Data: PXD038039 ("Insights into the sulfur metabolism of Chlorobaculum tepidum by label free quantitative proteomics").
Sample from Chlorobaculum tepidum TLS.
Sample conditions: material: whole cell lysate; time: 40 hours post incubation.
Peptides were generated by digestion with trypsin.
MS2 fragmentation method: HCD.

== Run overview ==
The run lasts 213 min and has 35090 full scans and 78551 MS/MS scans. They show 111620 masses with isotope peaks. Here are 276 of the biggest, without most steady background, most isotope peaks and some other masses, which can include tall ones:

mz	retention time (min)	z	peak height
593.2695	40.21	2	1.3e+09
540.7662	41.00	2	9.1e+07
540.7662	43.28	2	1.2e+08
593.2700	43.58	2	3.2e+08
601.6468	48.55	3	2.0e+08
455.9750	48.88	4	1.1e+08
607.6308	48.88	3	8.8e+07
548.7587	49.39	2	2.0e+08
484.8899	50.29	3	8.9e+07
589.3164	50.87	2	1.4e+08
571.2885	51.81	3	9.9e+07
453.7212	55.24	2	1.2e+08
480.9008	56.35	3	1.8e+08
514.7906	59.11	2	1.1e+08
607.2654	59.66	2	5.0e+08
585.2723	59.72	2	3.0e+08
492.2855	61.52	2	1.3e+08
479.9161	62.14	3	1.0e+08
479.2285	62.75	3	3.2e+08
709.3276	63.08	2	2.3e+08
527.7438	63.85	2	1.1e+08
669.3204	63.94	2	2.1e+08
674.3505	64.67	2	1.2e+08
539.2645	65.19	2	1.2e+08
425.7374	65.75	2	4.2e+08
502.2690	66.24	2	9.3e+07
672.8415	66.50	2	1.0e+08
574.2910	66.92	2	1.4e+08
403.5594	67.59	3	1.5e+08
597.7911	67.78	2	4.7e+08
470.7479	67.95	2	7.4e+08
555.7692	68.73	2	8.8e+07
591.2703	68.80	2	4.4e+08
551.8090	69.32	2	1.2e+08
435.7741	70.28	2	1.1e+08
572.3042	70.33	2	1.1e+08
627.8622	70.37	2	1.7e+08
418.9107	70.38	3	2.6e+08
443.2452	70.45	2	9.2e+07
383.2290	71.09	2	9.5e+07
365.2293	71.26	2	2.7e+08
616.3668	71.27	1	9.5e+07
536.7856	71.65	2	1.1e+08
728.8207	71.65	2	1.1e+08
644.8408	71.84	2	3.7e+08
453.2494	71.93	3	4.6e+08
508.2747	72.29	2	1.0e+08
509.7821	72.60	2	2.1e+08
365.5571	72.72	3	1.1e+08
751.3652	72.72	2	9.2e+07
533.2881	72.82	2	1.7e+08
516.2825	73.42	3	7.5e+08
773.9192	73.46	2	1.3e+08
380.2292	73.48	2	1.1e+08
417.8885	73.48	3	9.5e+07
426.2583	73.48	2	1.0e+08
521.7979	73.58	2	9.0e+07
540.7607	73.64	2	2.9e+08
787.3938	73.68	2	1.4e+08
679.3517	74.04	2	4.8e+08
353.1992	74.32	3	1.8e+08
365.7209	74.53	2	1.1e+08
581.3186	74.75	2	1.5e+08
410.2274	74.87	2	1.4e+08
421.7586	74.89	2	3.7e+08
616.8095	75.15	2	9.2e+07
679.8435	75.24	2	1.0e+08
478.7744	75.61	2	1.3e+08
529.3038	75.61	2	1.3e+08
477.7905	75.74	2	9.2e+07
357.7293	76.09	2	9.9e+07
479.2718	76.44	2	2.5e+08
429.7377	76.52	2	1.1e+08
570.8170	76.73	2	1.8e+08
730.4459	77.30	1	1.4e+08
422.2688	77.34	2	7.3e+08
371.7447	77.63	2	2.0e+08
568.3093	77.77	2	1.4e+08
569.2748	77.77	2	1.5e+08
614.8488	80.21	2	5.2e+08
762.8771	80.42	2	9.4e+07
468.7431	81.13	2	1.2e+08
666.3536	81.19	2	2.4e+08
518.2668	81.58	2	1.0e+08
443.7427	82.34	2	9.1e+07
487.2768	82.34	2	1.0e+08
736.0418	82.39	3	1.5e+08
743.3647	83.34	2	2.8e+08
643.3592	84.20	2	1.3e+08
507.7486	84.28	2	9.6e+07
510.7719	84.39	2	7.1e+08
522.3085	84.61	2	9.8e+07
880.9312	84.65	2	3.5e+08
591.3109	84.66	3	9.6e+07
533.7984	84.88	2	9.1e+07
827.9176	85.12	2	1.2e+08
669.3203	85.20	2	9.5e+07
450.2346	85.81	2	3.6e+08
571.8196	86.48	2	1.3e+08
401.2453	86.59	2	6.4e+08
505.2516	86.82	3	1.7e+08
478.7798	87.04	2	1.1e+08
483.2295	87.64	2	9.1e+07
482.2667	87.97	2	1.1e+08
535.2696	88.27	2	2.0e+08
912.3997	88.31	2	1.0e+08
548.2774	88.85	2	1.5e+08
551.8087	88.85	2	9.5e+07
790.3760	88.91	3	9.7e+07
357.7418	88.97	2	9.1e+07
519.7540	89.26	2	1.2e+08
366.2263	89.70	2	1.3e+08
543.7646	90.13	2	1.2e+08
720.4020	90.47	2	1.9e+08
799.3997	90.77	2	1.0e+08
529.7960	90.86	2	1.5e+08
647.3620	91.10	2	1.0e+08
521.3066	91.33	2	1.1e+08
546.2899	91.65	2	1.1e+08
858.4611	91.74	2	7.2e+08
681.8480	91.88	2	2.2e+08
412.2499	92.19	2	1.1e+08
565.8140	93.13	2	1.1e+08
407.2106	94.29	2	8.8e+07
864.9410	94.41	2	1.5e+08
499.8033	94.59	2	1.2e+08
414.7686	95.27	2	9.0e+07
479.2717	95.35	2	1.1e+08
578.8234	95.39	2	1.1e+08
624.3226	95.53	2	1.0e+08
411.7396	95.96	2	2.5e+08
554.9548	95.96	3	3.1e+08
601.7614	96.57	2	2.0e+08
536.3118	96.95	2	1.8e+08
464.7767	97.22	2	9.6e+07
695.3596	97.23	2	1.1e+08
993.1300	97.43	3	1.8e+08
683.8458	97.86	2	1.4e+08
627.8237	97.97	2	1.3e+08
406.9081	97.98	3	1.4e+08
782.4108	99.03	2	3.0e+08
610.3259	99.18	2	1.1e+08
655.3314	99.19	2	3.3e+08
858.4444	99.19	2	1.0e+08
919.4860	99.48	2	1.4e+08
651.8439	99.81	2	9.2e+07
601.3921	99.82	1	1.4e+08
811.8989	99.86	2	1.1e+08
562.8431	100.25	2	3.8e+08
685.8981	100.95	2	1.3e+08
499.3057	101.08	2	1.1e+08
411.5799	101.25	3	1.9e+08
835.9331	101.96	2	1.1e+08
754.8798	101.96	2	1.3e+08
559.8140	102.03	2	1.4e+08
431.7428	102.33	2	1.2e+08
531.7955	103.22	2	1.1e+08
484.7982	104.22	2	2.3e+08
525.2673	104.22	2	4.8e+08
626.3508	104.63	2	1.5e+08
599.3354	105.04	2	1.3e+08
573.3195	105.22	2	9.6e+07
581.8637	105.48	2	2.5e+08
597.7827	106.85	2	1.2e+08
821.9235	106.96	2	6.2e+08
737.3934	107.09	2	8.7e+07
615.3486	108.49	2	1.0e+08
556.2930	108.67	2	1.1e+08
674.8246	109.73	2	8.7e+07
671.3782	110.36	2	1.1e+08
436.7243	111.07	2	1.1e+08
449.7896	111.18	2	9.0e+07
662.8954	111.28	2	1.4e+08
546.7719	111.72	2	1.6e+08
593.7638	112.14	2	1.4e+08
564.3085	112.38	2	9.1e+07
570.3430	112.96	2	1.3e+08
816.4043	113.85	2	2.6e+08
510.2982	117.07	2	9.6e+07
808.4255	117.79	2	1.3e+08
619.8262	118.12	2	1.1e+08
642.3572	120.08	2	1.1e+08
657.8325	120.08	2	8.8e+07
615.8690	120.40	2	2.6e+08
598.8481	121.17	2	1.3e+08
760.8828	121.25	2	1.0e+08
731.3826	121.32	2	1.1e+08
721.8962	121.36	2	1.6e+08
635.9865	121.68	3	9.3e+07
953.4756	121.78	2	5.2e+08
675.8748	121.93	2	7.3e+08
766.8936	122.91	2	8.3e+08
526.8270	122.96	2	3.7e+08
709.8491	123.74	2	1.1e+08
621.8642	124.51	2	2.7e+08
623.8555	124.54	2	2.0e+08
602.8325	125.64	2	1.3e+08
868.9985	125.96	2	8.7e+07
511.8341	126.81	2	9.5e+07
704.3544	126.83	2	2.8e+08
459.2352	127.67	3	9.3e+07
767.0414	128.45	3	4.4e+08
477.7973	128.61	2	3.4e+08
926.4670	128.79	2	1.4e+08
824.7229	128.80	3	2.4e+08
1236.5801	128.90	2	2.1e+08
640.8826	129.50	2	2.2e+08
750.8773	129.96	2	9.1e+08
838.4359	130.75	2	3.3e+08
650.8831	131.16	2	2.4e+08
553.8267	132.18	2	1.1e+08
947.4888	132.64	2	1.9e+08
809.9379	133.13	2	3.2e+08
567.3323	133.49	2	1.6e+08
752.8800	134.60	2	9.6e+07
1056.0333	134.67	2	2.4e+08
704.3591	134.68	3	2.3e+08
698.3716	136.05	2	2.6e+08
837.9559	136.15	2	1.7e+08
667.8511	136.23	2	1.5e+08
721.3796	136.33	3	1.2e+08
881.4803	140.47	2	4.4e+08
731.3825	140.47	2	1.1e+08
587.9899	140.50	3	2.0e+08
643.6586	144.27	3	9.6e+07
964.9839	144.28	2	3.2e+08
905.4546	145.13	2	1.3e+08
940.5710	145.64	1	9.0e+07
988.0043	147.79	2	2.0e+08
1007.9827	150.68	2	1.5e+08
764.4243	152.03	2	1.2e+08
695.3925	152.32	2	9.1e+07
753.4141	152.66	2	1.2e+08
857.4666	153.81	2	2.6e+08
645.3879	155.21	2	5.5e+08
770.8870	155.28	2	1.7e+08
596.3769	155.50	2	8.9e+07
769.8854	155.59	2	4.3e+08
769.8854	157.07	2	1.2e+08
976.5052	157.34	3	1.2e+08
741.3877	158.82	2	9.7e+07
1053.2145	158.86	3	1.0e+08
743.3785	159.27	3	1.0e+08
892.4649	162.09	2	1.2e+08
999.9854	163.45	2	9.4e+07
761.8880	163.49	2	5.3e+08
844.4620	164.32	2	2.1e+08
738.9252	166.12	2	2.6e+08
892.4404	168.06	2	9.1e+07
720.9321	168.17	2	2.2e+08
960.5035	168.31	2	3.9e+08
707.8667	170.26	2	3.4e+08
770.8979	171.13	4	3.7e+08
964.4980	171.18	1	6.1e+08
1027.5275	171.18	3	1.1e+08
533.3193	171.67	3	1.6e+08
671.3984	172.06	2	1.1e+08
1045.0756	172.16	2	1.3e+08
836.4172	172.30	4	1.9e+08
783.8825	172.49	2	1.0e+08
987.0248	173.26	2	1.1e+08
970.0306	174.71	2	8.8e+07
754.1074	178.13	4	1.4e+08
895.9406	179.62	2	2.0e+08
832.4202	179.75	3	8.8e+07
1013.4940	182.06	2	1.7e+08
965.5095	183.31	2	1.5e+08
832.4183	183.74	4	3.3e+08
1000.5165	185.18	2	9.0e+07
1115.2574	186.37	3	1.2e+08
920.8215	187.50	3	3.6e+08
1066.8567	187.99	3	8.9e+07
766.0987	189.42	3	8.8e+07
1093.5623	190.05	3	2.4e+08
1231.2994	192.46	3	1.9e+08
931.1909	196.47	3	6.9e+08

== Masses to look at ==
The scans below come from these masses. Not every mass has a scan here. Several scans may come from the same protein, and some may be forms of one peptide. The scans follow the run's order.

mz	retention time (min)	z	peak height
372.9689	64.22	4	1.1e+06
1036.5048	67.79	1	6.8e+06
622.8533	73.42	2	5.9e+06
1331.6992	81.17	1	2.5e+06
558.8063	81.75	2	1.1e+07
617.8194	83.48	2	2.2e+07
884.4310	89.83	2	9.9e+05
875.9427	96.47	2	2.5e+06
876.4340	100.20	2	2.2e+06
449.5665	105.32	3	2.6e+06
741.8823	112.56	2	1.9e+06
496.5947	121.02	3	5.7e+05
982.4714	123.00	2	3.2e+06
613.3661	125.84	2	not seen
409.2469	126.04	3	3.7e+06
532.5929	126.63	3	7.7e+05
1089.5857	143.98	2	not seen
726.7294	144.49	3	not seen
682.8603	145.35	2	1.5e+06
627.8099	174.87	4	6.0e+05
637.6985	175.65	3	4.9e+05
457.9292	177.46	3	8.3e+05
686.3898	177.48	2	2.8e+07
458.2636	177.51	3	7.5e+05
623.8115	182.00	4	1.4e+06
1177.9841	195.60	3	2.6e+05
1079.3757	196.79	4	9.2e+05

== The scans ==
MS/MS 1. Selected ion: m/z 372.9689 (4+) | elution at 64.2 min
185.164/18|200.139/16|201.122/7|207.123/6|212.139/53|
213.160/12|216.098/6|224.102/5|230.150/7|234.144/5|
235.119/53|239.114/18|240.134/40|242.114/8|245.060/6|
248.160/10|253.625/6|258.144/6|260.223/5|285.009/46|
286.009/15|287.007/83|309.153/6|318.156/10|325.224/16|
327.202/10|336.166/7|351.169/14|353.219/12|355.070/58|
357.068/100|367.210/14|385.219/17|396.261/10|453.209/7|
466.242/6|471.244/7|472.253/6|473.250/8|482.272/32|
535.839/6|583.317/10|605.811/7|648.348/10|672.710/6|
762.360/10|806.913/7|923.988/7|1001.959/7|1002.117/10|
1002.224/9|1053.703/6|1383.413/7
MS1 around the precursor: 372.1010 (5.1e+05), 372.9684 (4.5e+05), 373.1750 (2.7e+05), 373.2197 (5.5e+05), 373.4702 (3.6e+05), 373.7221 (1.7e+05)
Peptide: unidentified

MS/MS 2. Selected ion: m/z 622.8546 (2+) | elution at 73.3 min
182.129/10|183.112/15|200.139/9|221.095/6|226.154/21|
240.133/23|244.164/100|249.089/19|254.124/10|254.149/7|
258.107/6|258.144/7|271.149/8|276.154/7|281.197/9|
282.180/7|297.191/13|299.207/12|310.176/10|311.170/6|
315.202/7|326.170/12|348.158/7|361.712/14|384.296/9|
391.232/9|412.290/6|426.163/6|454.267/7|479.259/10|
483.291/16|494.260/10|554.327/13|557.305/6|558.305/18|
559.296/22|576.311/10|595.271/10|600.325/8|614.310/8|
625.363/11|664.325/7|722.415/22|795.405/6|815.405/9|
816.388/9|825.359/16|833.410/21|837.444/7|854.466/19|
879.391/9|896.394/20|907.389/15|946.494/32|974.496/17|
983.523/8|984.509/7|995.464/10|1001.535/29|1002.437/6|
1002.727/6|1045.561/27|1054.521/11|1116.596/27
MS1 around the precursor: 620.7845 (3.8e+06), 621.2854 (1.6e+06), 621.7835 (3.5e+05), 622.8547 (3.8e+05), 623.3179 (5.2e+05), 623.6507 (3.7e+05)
Peptide: KAVIQENAFPK - very high
Explained peaks: 244.164 is y2; 391.232 is y3; 576.311 is y5; 833.410 is y7; 946.494 is y8; 1045.561 is y9; 1116.596 is y10; 200.139 is b2; 299.207 is b3; 412.290 is b4; 854.466 is b8; 1001.535 is b9; 226.154 is y2-H2O; 815.405 is y7-H2O; 816.388 is y7-NH3; 182.129 is b2-H2O; 183.112 is b2-NH3; 281.197 is b3-H2O; 282.180 is b3-NH3; 837.444 is b8-NH3; 983.523 is b9-H2O; 984.509 is b9-NH3; 384.296 is a4; 258.107 is internal QE

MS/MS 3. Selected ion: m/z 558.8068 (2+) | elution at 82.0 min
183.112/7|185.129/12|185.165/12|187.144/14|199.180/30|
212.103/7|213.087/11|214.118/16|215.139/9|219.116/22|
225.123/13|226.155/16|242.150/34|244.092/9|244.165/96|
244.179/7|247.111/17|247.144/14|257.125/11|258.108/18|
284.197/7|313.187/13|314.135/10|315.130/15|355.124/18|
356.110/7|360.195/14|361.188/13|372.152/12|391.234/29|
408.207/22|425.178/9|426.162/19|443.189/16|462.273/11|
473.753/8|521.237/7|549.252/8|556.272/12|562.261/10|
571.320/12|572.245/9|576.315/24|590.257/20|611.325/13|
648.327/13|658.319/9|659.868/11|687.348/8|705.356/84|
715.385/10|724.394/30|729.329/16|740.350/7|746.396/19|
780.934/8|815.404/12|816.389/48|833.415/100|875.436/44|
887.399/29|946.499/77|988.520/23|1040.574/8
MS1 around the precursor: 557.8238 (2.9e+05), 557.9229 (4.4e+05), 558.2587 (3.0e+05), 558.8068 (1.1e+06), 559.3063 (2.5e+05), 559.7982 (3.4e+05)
Relative to scan 2, this peptide measures about 128.10 Da lighter. Recurring here: that scan's y2, y3, y5, y7 and y8. Shifted by that mass: that scan's b4 to 284.197 (b3 here).
Peptide: AVIQENAFPK - very high
Explained peaks: 244.165 is y2; 391.234 is y3; 462.273 is y4; 576.315 is y5; 705.356 is y6; 833.415 is y7; 946.499 is y8; 473.753 is y8^2; 284.197 is b3; 226.155 is y2-H2O; 687.348 is y6-H2O; 815.404 is y7-H2O; 816.389 is y7-NH3; 408.207 is y7-H2O^2; 242.150 is internal IQ; 244.092 is internal EN; 258.108 is internal QE; 315.130 is internal ENA; 372.152 is internal QEN; 443.189 is internal QENA

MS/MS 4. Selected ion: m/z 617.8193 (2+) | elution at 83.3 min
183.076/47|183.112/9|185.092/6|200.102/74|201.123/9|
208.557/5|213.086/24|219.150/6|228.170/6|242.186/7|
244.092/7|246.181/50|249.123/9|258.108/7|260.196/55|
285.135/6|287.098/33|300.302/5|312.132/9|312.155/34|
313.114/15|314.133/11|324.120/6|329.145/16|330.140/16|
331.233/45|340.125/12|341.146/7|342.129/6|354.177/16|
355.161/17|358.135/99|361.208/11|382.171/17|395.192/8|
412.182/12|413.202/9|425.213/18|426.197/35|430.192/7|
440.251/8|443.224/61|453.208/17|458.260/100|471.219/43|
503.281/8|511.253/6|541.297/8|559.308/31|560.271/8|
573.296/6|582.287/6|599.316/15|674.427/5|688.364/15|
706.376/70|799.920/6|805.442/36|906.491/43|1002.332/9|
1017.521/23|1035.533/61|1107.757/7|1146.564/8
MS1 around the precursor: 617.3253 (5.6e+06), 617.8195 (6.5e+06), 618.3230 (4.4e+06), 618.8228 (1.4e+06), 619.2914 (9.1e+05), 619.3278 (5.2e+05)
Peptide: AQETVFTPDVK - very high
Explained peaks: 246.181 is y2; 361.208 is y3; 458.260 is y4; 559.308 is y5; 706.376 is y6; 805.442 is y7; 906.491 is y8; 1035.533 is y9; 200.102 is b2; 329.145 is b3; 430.192 is b4; 228.170 is y2-H2O; 440.251 is y4-H2O; 541.297 is y5-H2O; 688.364 is y6-H2O; 1017.521 is y9-H2O; 1146.564 is y10-NH3; 573.296 is y10-H2O^2; 183.076 is b2-NH3; 412.182 is b4-H2O; 511.253 is b5-H2O; 183.112 is internal TV-H2O; 185.092 is internal PD-CO; 201.123 is internal TV; 213.086 is internal PD; 249.123 is internal FT; 258.108 is internal QE; 312.155 is internal PDV; 314.133 is internal TPD; 413.202 is internal TPDV

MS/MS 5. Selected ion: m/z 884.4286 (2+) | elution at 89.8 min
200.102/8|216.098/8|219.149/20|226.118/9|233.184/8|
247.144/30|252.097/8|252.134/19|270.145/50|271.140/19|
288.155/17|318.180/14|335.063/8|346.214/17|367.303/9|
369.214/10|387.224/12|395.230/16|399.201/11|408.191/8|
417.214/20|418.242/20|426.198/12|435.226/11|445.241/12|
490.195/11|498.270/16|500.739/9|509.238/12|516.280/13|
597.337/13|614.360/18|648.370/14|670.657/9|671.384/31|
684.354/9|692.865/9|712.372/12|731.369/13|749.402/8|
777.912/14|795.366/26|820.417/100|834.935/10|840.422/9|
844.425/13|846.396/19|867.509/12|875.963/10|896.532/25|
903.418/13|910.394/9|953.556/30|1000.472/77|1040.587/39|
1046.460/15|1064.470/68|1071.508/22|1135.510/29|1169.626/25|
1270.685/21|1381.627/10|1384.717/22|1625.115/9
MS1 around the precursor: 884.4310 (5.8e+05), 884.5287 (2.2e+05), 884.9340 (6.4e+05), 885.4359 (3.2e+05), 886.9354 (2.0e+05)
Peptide: VSTVFVAPGN(deam)GGTATM(ox)GGK - high
Explained peaks: 408.191 is y4; 509.238 is y5; 795.366 is y9; 910.394 is y10; 1064.470 is y12; 1135.510 is y13; 288.155 is b3; 387.224 is b4; 445.241 is y5-CH4SO; 731.369 is y9-CH4SO; 846.396 is y10-CH4SO; 903.418 is y11-CH4SO; 1000.472 is y12-CH4SO; 1046.460 is y12-H2O; 1071.508 is y13-CH4SO; 270.145 is b3-H2O; 369.214 is b4-H2O; 516.280 is b5-H2O; 216.098 is internal GGT; 226.118 is internal APG; 318.180 is internal FVA; 346.214 is internal VFV; 435.226 is internal STVF

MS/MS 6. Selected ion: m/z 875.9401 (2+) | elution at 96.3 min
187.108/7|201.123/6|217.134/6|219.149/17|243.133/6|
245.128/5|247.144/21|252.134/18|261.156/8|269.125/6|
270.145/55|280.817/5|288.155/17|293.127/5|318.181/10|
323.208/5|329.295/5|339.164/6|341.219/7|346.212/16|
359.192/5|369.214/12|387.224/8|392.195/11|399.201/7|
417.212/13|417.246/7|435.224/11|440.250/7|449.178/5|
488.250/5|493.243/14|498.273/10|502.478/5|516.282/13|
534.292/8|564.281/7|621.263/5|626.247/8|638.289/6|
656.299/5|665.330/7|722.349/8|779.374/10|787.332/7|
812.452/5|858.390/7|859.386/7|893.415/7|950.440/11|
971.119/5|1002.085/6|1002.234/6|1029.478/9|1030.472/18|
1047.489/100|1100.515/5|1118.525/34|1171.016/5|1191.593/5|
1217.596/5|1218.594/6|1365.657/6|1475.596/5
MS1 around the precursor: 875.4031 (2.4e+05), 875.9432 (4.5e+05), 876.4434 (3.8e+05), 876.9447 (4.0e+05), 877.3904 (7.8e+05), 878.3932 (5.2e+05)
Relative to scan 5, this peptide measures about 16.98 Da lighter. Recurring here: that scan's b3 and b4. Shifted by that mass: scan 5's y10 to 893.415, y12 to 1047.489, y13 to 1118.525.
Peptide: VSTVFVAPGNGGTATMGGK - very high
Explained peaks: 261.156 is y3; 392.195 is y4; 493.243 is y5; 564.281 is y6; 665.330 is y7; 722.349 is y8; 779.374 is y9; 893.415 is y10; 950.440 is y11; 1047.489 is y12; 1118.525 is y13; 1217.596 is y14; 187.108 is b2; 288.155 is b3; 387.224 is b4; 534.292 is b5; 1029.478 is y12-H2O; 1030.472 is y12-NH3; 1100.515 is y13-H2O; 270.145 is b3-H2O; 369.214 is b4-H2O; 516.282 is b5-H2O; 201.123 is internal TV; 219.149 is internal VF-CO; 247.144 is internal VF; 269.125 is internal PGN; 318.181 is internal FVA; 346.212 is internal VFV; 435.224 is internal STVF; 1218.594 is y14 M+1

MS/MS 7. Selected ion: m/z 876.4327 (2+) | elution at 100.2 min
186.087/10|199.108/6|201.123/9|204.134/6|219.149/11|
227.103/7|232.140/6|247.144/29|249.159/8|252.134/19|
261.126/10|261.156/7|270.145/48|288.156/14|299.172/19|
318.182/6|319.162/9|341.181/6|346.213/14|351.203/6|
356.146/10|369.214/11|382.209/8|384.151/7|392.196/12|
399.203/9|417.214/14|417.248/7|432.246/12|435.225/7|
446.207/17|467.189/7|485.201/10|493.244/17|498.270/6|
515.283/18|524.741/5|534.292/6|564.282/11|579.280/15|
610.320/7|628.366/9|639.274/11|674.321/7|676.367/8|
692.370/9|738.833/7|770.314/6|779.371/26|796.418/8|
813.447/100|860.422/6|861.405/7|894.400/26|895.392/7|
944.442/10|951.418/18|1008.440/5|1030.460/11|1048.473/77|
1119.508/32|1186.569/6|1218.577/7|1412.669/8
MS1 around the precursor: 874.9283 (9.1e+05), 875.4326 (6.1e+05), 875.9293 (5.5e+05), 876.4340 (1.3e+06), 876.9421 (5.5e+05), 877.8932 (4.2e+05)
Compared with scan 6, this peptide measures about 0.99 Da heavier. The peaks in common include scan 6's b3, b5, y3, y4, y5, y6 and y9. Shifted by that mass: that scan's y10 to 894.400, y11 to 951.418, y12 to 1048.473, y13 to 1119.508, y14 to 1218.577.
Peptide: VSTVFVAPGN(deam)GGTATMGGK - very high
Explained peaks: 204.134 is y2; 261.156 is y3; 392.196 is y4; 493.244 is y5; 564.282 is y6; 779.371 is y9; 894.400 is y10; 951.418 is y11; 1048.473 is y12; 524.741 is y12^2; 1119.508 is y13; 1218.577 is y14; 288.156 is b3; 534.292 is b5; 1030.460 is y12-H2O; 674.321 is y15-H2O^2; 270.145 is b3-H2O; 369.214 is b4-H2O; 318.182 is internal FVA; 346.213 is internal VFV; 384.151 is internal PGN(deam)GG; 417.248 is internal VFVA; 435.225 is internal STVF; 485.201 is internal PGN(deam)GGT

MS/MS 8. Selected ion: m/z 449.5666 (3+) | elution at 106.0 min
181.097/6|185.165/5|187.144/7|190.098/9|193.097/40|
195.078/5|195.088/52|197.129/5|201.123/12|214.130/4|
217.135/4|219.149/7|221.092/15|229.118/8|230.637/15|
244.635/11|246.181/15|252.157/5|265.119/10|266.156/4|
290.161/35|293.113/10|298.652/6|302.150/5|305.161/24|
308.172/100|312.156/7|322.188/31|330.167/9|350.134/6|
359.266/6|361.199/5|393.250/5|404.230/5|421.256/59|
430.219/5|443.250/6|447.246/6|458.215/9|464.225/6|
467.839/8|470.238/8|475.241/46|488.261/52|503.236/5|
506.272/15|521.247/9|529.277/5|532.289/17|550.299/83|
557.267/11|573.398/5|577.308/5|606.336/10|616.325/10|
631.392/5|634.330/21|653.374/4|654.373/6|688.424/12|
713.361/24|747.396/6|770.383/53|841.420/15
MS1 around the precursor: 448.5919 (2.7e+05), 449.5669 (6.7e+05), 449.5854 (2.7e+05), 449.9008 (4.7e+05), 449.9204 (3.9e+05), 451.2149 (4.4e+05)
Peptide: HGIPTAGYEVFR - very high
Explained peaks: 322.188 is y2; 421.256 is y3; 550.299 is y4; 713.361 is y5; 770.383 is y6; 841.420 is y7; 195.088 is b2; 308.172 is b3; 506.272 is b5; 577.308 is b6; 634.330 is b7; 305.161 is y2-NH3; 404.230 is y3-NH3; 532.289 is y4-H2O; 290.161 is b3-H2O; 488.261 is b5-H2O; 244.635 is b5-H2O^2; 616.325 is b7-H2O; 606.336 is a7; 193.097 is internal GY-CO; 201.123 is internal EV-CO; 221.092 is internal GY; 229.118 is internal EV; 265.119 is internal YE-CO; 293.113 is internal YE; 350.134 is internal GYE

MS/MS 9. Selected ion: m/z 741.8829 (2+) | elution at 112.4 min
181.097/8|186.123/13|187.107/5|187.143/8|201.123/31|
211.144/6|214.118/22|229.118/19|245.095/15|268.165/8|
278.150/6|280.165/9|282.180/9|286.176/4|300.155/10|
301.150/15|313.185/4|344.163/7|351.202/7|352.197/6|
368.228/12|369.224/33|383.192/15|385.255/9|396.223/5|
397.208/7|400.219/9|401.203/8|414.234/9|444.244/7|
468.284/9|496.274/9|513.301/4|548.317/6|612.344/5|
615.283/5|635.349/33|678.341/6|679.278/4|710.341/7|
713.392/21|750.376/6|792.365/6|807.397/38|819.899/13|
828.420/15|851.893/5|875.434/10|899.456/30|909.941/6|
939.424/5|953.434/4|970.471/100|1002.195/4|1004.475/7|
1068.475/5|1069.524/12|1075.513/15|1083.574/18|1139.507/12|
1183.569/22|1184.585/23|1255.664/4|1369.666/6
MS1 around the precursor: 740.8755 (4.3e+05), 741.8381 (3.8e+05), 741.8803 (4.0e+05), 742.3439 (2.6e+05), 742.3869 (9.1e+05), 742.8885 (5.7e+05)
Peptide: ISVNVYGDSYPLR - very high
Explained peaks: 385.255 is y3; 548.317 is y4; 635.349 is y5; 750.376 is y6; 807.397 is y7; 1069.524 is y9; 1183.569 is y10; 1369.666 is y12; 201.123 is b2; 414.234 is b4; 513.301 is b5; 368.228 is y3-NH3; 953.434 is y8-NH3; 282.180 is b3-H2O; 396.223 is b4-H2O; 397.208 is b4-NH3; 496.274 is b5-NH3; 186.123 is internal VN-CO; 187.107 is internal SV; 211.144 is internal PL; 214.118 is internal VN; 301.150 is internal SVN; 313.185 is internal VNV; 400.219 is internal SVNV
Looks chimeric with: DLATLAADTGSVPPR, 2+, precursor 742.39. Ions: 229.118 is b2; 300.155 is b3; 369.224 is y3; 401.203 is b4; 612.344 is y6; 713.392 is y7; 828.420 is y8; 899.456 is y9; 1083.574 is y11; 1255.664 is y13

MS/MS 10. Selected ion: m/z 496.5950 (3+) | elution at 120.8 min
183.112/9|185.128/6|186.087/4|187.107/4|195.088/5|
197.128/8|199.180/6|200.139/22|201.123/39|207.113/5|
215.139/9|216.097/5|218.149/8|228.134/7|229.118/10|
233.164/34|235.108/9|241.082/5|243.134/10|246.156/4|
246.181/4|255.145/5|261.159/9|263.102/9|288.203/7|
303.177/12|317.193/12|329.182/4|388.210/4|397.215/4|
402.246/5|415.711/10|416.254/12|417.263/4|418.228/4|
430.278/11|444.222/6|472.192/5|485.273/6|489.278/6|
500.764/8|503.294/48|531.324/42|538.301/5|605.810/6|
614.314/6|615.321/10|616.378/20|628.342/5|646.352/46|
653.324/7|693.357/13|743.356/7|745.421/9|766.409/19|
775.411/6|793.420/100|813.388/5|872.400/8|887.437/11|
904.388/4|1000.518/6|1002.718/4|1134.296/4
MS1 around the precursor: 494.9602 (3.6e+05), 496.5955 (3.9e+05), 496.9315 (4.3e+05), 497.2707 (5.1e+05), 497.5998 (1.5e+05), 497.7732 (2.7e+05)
Peptide: KNELEEELSQLR - very high
Explained peaks: 288.203 is y2; 503.294 is y4; 616.378 is y5; 745.421 is y6; 485.273 is b4; 614.314 is b5; 743.356 is b6; 872.400 is b7

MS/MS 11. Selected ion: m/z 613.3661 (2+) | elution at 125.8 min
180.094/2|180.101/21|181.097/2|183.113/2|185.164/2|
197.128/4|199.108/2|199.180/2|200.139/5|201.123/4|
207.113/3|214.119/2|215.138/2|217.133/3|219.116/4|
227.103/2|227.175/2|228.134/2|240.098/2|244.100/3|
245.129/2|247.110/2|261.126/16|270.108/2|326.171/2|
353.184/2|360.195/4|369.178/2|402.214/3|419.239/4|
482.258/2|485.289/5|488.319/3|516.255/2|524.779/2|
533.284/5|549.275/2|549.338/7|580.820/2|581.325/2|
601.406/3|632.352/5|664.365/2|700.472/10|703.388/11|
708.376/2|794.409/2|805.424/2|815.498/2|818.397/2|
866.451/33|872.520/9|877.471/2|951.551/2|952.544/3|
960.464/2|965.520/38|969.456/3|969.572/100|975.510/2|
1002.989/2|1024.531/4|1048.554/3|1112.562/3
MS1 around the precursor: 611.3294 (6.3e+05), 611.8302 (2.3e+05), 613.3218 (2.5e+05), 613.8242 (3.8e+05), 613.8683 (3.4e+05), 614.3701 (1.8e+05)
Peptide: GAKPGDVLSILR - very high
Explained peaks: 488.319 is y4; 601.406 is y5; 700.472 is y6; 815.498 is y7; 872.520 is y8; 969.572 is y9; 485.289 is y9^2; 549.338 is y10^2; 952.544 is y9-NH3; 270.108 is internal PGD; 369.178 is internal PGDV; 482.258 is internal PGDVL
Looks chimeric with: IM(ox)VYAVNPFR, 2+, precursor 613.32. Ions: 261.126 is b2; 360.195 is b3; 419.239 is y3; 533.284 is y4; 632.352 is y5; 703.388 is y6; 866.451 is y7; 965.520 is y8; 1112.562 is y9

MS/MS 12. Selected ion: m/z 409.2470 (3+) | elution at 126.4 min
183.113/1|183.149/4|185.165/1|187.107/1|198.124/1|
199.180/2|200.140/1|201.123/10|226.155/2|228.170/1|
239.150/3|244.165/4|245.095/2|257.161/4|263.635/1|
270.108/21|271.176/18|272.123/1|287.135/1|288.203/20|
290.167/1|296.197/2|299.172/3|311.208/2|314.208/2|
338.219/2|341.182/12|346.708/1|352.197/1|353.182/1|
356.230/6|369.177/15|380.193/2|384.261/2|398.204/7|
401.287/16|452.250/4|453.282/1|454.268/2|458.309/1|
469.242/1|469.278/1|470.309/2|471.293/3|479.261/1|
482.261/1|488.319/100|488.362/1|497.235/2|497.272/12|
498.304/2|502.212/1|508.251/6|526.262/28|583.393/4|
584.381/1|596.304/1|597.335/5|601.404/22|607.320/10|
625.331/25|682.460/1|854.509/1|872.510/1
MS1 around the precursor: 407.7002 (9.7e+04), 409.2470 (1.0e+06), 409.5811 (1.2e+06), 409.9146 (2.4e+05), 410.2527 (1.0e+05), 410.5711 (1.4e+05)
Peptide: GAKPGDVLSILR - very high
Explained peaks: 288.203 is y2; 401.287 is y3; 488.319 is y4; 601.404 is y5; 257.161 is b3; 526.262 is b6; 263.635 is b6^2; 625.331 is b7; 271.176 is y2-NH3; 384.261 is y3-NH3; 470.309 is y4-H2O; 471.293 is y4-NH3; 583.393 is y5-H2O; 584.381 is y5-NH3; 682.460 is y6-H2O; 854.509 is y8-H2O; 239.150 is b3-H2O; 508.251 is b6-H2O; 607.320 is b7-H2O; 597.335 is a7; 183.113 is internal LS-H2O; 200.140 is internal AK; 201.123 is internal LS; 226.155 is internal KP; 270.108 is internal PGD; 272.123 is internal GDV; 296.197 is internal LSI-H2O; 314.208 is internal LSI; 369.177 is internal PGDV; 398.204 is internal KPGD; 482.261 is internal PGDVL

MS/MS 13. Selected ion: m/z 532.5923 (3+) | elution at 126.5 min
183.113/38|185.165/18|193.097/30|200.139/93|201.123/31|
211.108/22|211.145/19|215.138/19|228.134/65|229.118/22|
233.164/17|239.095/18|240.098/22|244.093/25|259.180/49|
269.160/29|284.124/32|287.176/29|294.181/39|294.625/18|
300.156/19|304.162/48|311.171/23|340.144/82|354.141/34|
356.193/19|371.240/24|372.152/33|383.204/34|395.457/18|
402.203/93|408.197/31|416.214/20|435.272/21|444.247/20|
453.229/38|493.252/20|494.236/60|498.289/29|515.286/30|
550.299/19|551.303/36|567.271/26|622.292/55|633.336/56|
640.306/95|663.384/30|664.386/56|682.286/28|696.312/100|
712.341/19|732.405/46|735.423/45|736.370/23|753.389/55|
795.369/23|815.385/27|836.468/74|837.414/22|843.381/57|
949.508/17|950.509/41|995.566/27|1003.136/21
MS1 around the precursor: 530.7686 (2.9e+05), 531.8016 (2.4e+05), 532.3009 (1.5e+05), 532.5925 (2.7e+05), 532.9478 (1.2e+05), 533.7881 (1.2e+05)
Peptide: MAHINEFIEQNLH - very high
Explained peaks: 269.160 is y2; 383.204 is y3; 640.306 is y5; 753.389 is y6; 340.144 is b3; 453.229 is b4; 567.271 is b5; 696.312 is b6; 843.381 is b7; 493.252 is y4-H2O; 494.236 is y4-NH3; 622.292 is y5-H2O; 736.370 is y6-NH3; 712.341 is b12-NH3^2; 815.385 is a7; 354.141 is internal EQN-H2O; 356.193 is internal QNL; 372.152 is internal EQN

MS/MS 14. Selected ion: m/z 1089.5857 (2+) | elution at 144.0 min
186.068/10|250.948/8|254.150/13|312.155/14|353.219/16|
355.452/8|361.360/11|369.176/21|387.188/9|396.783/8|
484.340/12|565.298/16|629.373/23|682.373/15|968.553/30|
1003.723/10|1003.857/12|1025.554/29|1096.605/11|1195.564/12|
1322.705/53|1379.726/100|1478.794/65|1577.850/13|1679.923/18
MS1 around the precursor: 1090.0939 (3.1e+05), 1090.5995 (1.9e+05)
Peptide: ESIGLTVVGPEQPLEAGIVNR - high
Explained peaks: 629.373 is y6; 968.553 is y9; 1096.605 is y10; 1322.705 is y12; 1379.726 is y13; 1478.794 is y14; 1577.850 is y15; 387.188 is b4; 312.155 is b3-H2O; 369.176 is b4-H2O; 682.373 is b7-H2O; 254.150 is internal VGP; 353.219 is internal VVGP; 565.298 is internal PEQPL

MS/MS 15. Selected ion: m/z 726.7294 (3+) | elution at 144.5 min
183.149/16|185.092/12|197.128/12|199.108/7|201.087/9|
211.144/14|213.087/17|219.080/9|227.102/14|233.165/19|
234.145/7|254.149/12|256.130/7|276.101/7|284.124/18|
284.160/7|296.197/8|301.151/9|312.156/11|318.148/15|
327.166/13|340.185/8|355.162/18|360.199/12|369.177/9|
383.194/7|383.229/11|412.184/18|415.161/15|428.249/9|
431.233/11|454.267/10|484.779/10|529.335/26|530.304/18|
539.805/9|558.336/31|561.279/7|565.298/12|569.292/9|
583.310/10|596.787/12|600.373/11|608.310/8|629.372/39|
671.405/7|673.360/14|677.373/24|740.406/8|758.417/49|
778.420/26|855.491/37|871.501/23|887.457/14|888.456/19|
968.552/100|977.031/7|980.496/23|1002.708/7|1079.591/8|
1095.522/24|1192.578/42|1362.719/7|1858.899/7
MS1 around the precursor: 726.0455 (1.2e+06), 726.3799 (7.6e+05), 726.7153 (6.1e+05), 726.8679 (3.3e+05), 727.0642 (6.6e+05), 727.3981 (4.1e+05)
Peptide: ESIGLTVVGPEQPLEAGIVNR - high
Explained peaks: 558.336 is y5; 629.372 is y6; 758.417 is y7; 871.501 is y8; 968.552 is y9; 484.779 is y9^2; 740.406 is y7-H2O; 1079.591 is y10-NH3; 539.805 is y10-H2O^2; 312.156 is b3-H2O; 369.177 is b4-H2O; 583.310 is b6-H2O; 254.149 is internal VGP; 284.124 is internal GPE; 340.185 is internal PLE; 355.162 is internal PEQ; 383.194 is internal VGPE; 412.184 is internal GPEQ; 565.298 is internal PEQPL

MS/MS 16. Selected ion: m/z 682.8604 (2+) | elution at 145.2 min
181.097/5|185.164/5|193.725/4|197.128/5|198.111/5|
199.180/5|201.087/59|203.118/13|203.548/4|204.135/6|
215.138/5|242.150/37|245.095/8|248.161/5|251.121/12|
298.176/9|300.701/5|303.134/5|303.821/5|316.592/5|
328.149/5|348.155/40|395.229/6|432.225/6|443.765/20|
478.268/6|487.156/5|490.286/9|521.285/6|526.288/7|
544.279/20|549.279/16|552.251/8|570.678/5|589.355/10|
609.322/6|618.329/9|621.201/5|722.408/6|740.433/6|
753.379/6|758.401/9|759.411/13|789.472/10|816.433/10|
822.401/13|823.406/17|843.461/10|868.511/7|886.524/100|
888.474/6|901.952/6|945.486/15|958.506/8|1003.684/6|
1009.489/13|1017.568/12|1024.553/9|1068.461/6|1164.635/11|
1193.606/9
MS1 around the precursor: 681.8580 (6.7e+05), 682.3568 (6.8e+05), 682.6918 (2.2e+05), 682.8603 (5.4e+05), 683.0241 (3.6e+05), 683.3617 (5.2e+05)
Peptide: AEFMPSLVETLK - very high
Explained peaks: 490.286 is y4; 589.355 is y5; 789.472 is y7; 886.524 is y8; 443.765 is y8^2; 1017.568 is y9; 1164.635 is y10; 201.087 is b2; 348.155 is b3; 868.511 is y8-H2O; 298.176 is internal PSL; 526.288 is internal PSLVE
Looks chimeric with: SGHPGLPLGAAPM(ox)AYTLFTK, 3+, precursor 682.36. Ions: 248.161 is y2; 395.229 is y3; 549.279 is b6; 759.411 is b8; 816.433 is b9; 843.461 is y7; 958.506 is b11

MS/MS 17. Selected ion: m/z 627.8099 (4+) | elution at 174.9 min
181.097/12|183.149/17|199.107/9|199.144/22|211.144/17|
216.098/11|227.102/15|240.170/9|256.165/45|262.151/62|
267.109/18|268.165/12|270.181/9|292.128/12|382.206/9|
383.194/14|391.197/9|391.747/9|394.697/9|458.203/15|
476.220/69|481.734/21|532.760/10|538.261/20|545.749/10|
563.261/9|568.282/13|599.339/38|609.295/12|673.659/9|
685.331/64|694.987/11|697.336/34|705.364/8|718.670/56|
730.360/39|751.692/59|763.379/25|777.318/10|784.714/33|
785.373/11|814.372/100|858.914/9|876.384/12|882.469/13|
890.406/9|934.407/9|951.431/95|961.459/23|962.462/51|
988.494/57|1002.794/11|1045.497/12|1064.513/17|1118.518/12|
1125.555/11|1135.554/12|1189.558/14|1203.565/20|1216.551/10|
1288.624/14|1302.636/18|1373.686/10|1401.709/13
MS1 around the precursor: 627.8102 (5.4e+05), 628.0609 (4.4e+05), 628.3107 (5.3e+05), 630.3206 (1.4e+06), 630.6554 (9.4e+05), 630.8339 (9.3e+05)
Peptide: GVVVAM(ox)SRDEALEAIHEFFESR - very high
Explained peaks: 262.151 is y2; 391.197 is y3; 538.261 is y4; 685.331 is y5; 814.372 is y6; 951.431 is y7; 476.220 is y7^2; 1064.513 is y8; 532.760 is y8^2; 1135.554 is y9; 568.282 is y9^2; 694.987 is y17^3; 718.670 is y18^3; 751.692 is y19^3; 784.714 is y20^3; 256.165 is b3; 934.407 is y7-NH3; 1118.518 is y9-NH3; 199.144 is internal VV; 267.109 is internal HE; 270.181 is internal VVA

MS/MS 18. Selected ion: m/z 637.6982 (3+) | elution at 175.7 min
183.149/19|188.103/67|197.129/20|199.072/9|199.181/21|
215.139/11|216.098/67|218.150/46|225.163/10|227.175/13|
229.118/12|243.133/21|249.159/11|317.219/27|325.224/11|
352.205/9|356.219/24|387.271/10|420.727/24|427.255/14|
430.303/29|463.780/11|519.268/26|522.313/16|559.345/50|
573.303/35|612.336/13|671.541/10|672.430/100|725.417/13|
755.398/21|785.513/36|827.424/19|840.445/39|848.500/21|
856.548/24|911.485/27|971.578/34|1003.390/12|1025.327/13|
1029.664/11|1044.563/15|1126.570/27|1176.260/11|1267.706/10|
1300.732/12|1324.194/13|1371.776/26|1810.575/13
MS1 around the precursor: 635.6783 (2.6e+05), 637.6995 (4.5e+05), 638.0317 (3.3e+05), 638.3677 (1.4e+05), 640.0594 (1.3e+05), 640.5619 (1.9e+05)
Peptide: NTPVKATDIDALLELVAK - very high
Explained peaks: 218.150 is y2; 317.219 is y3; 430.303 is y4; 559.345 is y5; 672.430 is y6; 785.513 is y7; 856.548 is y8; 971.578 is y9; 1300.732 is y12; 1371.776 is y13; 848.500 is y16^2; 216.098 is b2; 827.424 is b8; 1126.570 is b11; 199.072 is b2-NH3; 519.268 is b10-H2O^2; 188.103 is a2; 197.129 is internal PV; 199.181 is internal LL-CO; 215.139 is internal LE-CO; 227.175 is internal LL; 229.118 is internal DI; 243.133 is internal LE; 325.224 is internal PVK; 356.219 is internal LLE; 427.255 is internal ALLE; 612.336 is internal PVKATD

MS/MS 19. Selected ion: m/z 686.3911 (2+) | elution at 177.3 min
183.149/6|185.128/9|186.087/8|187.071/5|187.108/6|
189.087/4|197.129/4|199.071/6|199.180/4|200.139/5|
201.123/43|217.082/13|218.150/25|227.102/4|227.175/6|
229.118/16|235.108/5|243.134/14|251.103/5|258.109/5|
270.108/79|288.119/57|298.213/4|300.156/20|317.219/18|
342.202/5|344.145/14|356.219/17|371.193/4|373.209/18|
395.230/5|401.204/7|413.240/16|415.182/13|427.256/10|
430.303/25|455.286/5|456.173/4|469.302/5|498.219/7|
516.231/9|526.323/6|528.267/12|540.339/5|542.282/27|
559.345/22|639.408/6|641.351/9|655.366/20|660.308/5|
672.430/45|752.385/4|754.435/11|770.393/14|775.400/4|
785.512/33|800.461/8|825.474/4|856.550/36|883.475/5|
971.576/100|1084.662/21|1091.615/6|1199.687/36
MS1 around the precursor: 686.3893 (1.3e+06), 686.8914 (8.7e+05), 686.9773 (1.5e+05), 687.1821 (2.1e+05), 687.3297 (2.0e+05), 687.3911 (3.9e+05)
Compared with scan 18, this peptide measures about 539.31 Da lighter. The peaks in common include that scan's y2, y3, y4, y5, y6, y7, y8 and y9. Moved by the same mass: that scan's b8 to 288.119 (b3 here).
Peptide: ATDIDALLELVAK - very high
Explained peaks: 218.150 is y2; 317.219 is y3; 430.303 is y4; 559.345 is y5; 672.430 is y6; 785.512 is y7; 856.550 is y8; 971.576 is y9; 1084.662 is y10; 1199.687 is y11; 288.119 is b3; 401.204 is b4; 516.231 is b5; 200.139 is y2-H2O; 201.123 is y2-NH3; 270.108 is b3-H2O; 498.219 is b5-H2O; 373.209 is a4; 185.128 is internal AL; 187.071 is internal DA; 189.087 is internal TD-CO; 199.071 is internal TD-H2O; 199.180 is internal LL-CO; 217.082 is internal TD; 227.175 is internal LL; 229.118 is internal DI; 243.134 is internal LE; 298.213 is internal ALL; 300.156 is internal IDA; 342.202 is internal ELV; 344.145 is internal DID; 356.219 is internal LLE; 413.240 is internal IDAL; 415.182 is internal DIDA; 427.256 is internal ALLE; 455.286 is internal LELV; 469.302 is internal LLEL

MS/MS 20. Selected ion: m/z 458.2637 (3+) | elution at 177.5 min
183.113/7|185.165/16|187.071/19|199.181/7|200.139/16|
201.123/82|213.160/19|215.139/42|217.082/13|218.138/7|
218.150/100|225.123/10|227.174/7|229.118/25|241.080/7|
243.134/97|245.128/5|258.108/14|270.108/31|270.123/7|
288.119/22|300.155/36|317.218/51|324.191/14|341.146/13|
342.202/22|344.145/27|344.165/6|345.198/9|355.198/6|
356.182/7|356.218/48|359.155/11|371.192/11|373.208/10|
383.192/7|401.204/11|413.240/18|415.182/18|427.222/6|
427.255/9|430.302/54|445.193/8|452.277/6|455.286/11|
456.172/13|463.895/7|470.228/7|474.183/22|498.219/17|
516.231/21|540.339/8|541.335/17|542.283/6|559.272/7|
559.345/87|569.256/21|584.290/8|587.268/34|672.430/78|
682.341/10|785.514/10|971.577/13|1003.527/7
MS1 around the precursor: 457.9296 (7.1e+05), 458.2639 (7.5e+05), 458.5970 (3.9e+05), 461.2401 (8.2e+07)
Peptide: ATDIDALLELVAK selected as M+1 - very high
Explained peaks: 218.150 is y2; 317.218 is y3; 430.302 is y4; 559.345 is y5; 672.430 is y6; 785.514 is y7; 971.577 is y9; 288.119 is b3; 401.204 is b4; 516.231 is b5; 587.268 is b6; 200.139 is y2-H2O; 201.123 is y2-NH3; 541.335 is y5-H2O; 270.108 is b3-H2O; 383.192 is b4-H2O; 498.219 is b5-H2O; 569.256 is b6-H2O; 682.341 is b7-H2O; 373.208 is a4; 559.272 is a6; 185.165 is internal LV-CO; 187.071 is internal DA; 199.181 is internal LL-CO; 213.160 is internal LV; 215.139 is internal LE-CO; 217.082 is internal TD; 225.123 is internal LE-H2O; 227.174 is internal LL; 229.118 is internal DI; 243.134 is internal LE; 300.155 is internal IDA; 324.191 is internal ELV-H2O; 342.202 is internal ELV; 344.145 is internal DID; 356.218 is internal LLE; 413.240 is internal IDAL; 415.182 is internal DIDA; 427.255 is internal ALLE; 445.193 is internal TDID; 455.286 is internal LELV

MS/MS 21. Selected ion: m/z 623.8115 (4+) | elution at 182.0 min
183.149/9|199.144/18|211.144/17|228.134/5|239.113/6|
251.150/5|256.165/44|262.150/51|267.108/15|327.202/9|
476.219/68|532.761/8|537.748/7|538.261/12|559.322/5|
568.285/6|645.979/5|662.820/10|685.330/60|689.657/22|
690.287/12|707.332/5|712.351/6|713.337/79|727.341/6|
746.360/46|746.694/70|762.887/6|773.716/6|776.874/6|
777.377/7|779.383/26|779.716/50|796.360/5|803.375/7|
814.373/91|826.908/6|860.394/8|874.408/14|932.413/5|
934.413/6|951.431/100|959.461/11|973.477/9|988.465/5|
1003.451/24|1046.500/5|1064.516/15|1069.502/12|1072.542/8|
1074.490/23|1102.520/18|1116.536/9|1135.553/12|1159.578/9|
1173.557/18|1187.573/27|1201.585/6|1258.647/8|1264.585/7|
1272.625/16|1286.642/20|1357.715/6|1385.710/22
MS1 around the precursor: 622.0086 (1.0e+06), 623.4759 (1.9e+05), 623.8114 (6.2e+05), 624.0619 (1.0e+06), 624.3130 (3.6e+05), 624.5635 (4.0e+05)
Against scan 17, the neutral mass is about 15.99 Da lighter. Recurring here: scan 17's y5, y6, y7, y7^2, y8, y8^2, y9 and y9^2. Shifted by that mass, divided by the ion's charge: scan 17's y17^3 to 689.657, y18^3 to 713.337, y19^3 to 746.360, y20^3 to 779.383.
Peptide: GVVVAMSRDEALEAIHEFFESR - very high
Explained peaks: 262.150 is y2; 538.261 is y4; 685.330 is y5; 814.373 is y6; 951.431 is y7; 476.219 is y7^2; 1064.516 is y8; 532.761 is y8^2; 1135.553 is y9; 568.285 is y9^2; 1264.585 is y10; 645.979 is y16^3; 689.657 is y17^3; 1069.502 is y18^2; 713.337 is y18^3; 746.360 is y19^3; 779.383 is y20^3; 256.165 is b3; 796.360 is y6-H2O; 934.413 is y7-NH3; 1046.500 is y8-H2O; 959.461 is y16-H2O^2; 762.887 is b15-NH3^2; 199.144 is internal VV; 239.113 is internal HE-CO; 251.150 is internal IH; 267.108 is internal HE; 746.694 is y19^3 M+1; 779.716 is y20^3 M+1

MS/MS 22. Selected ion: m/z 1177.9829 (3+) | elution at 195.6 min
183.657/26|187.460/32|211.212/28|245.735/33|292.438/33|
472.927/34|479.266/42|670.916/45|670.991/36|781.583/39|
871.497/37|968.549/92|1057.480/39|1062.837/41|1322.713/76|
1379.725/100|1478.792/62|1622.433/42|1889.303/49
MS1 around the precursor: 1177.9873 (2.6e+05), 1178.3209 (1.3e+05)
Peptide: ATDIDALLELVAKESIGLTVVGPEQPLEAGIVNR selected as M+1 - low
Explained peaks: 871.497 is y8; 968.549 is y9; 1322.713 is y12; 1379.725 is y13; 1478.792 is y14

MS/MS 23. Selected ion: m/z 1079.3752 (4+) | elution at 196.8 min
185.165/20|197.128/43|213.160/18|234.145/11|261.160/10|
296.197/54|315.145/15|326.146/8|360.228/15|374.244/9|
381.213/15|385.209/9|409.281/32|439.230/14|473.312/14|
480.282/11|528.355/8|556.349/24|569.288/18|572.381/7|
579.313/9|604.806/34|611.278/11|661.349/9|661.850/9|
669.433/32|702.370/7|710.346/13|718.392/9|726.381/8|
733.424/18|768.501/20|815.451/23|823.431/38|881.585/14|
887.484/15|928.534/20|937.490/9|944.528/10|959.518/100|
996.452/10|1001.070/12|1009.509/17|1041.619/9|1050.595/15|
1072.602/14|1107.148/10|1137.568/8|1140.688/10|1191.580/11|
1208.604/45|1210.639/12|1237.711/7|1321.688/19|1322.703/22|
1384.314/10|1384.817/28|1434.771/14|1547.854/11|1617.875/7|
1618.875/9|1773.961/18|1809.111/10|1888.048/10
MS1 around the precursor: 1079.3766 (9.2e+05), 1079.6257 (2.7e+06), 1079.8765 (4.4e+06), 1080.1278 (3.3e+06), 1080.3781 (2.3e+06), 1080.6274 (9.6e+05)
Peptide: IVGDPNNIWQALLIPVVLFLVILGVTGHLHIPEGPVVFSK - high
Explained peaks: 234.145 is y2; 381.213 is y3; 480.282 is y4; 733.424 is y7; 959.518 is y9; 1072.602 is y10; 1617.875 is y15; 1773.961 is y17; 887.484 is y17^2; 1384.314 is y26^2; 213.160 is b2; 385.209 is b4; 710.346 is b7; 823.431 is b8; 1009.509 is b9; 1137.568 is b10; 1208.604 is b11; 1321.688 is b12; 1434.771 is b13; 1547.854 is b14; 1191.580 is b11-NH3; 185.165 is a2; 197.128 is internal PV; 261.160 is internal LF; 296.197 is internal PVV; 315.145 is internal WQ; 326.146 is internal PNN; 360.228 is internal VLF; 374.244 is internal LFL; 409.281 is internal IPVV; 439.230 is internal PNNI; 473.312 is internal VLFL; 556.349 is internal PVVLF; 579.313 is internal PEGPVV; 669.433 is internal PVVLFL; 1384.817 is y26^2 M+1; 1618.875 is y15 M+1

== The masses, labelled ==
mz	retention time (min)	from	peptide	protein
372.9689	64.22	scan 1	no label	-
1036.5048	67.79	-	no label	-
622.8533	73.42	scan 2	KAVIQENAFPK	Heterodisulfide reductase, putative (Q8KE24)
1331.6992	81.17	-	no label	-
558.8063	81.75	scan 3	AVIQENAFPK	Heterodisulfide reductase, putative (Q8KE24)
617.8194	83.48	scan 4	AQETVFTPDVK	Heterodisulfide reductase, putative (Q8KE24)
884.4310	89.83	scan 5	VSTVFVAPGN(deam)GGTATM(ox)GGK	purD
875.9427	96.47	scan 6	VSTVFVAPGNGGTATMGGK	purD
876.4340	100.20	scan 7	VSTVFVAPGN(deam)GGTATMGGK	purD
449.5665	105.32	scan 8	HGIPTAGYEVFR	purD
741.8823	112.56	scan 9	ISVNVYGDSYPLR	Cell division protein ZapA (Q8KEF7)
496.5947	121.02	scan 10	KNELEEELSQLR	Cell division protein ZapA (Q8KEF7)
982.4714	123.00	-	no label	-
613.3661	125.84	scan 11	GAKPGDVLSILR	Heterodisulfide reductase, putative (Q8KE24)
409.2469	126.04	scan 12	GAKPGDVLSILR	Heterodisulfide reductase, putative (Q8KE24)
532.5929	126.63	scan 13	MAHINEFIEQNLH	Cell division protein ZapA (Q8KEF7)
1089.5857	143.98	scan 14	ESIGLTVVGPEQPLEAGIVNR	purD
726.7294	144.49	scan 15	ESIGLTVVGPEQPLEAGIVNR	purD
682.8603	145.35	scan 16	AEFMPSLVETLK	Heterodisulfide reductase, putative (Q8KE24)
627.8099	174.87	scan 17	GVVVAM(ox)SRDEALEAIHEFFESR	purD
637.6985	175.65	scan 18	NTPVKATDIDALLELVAK	purD
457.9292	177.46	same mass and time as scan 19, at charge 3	ATDIDALLELVAK	purD
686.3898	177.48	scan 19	ATDIDALLELVAK	purD
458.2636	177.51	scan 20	ATDIDALLELVAK selected as M+1	purD
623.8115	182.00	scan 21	GVVVAMSRDEALEAIHEFFESR	purD
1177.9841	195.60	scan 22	ATDIDALLELVAKESIGLTVVGPEQPLEAGIVNR selected as M+1 (uncertain)	purD, if the peptide is right
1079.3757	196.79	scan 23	IVGDPNNIWQALLIPVVLFLVILGVTGHLHIPEGPVVFSK	Heterodisulfide reductase, putative (Q8KE24)

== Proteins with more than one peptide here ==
- Scans 2, 3, 4, 11, 12, 16 and 23: 6 peptides of Heterodisulfide reductase, putative (CT0868, Q8KE24). These scans cover residues 2-12, 85-107, 112-151 and 194-205 of its 391 residues.
- Scans 5, 6, 7, 8, 14, 15, 17, 18, 19, 20 and 21: 6 peptides of Phosphoribosylamine--glycine ligase (purD, Q8KBV8). These scans cover residues 25-43, 46-84, 116-127 and 156-177 of its 425 residues. Scan 22 may belong here too.
- Scans 9, 10 and 13: 3 peptides of Cell division protein ZapA (CT0732, Q8KEF7). These scans cover residues 6-18, 63-74 and 77-89 of its 89 residues.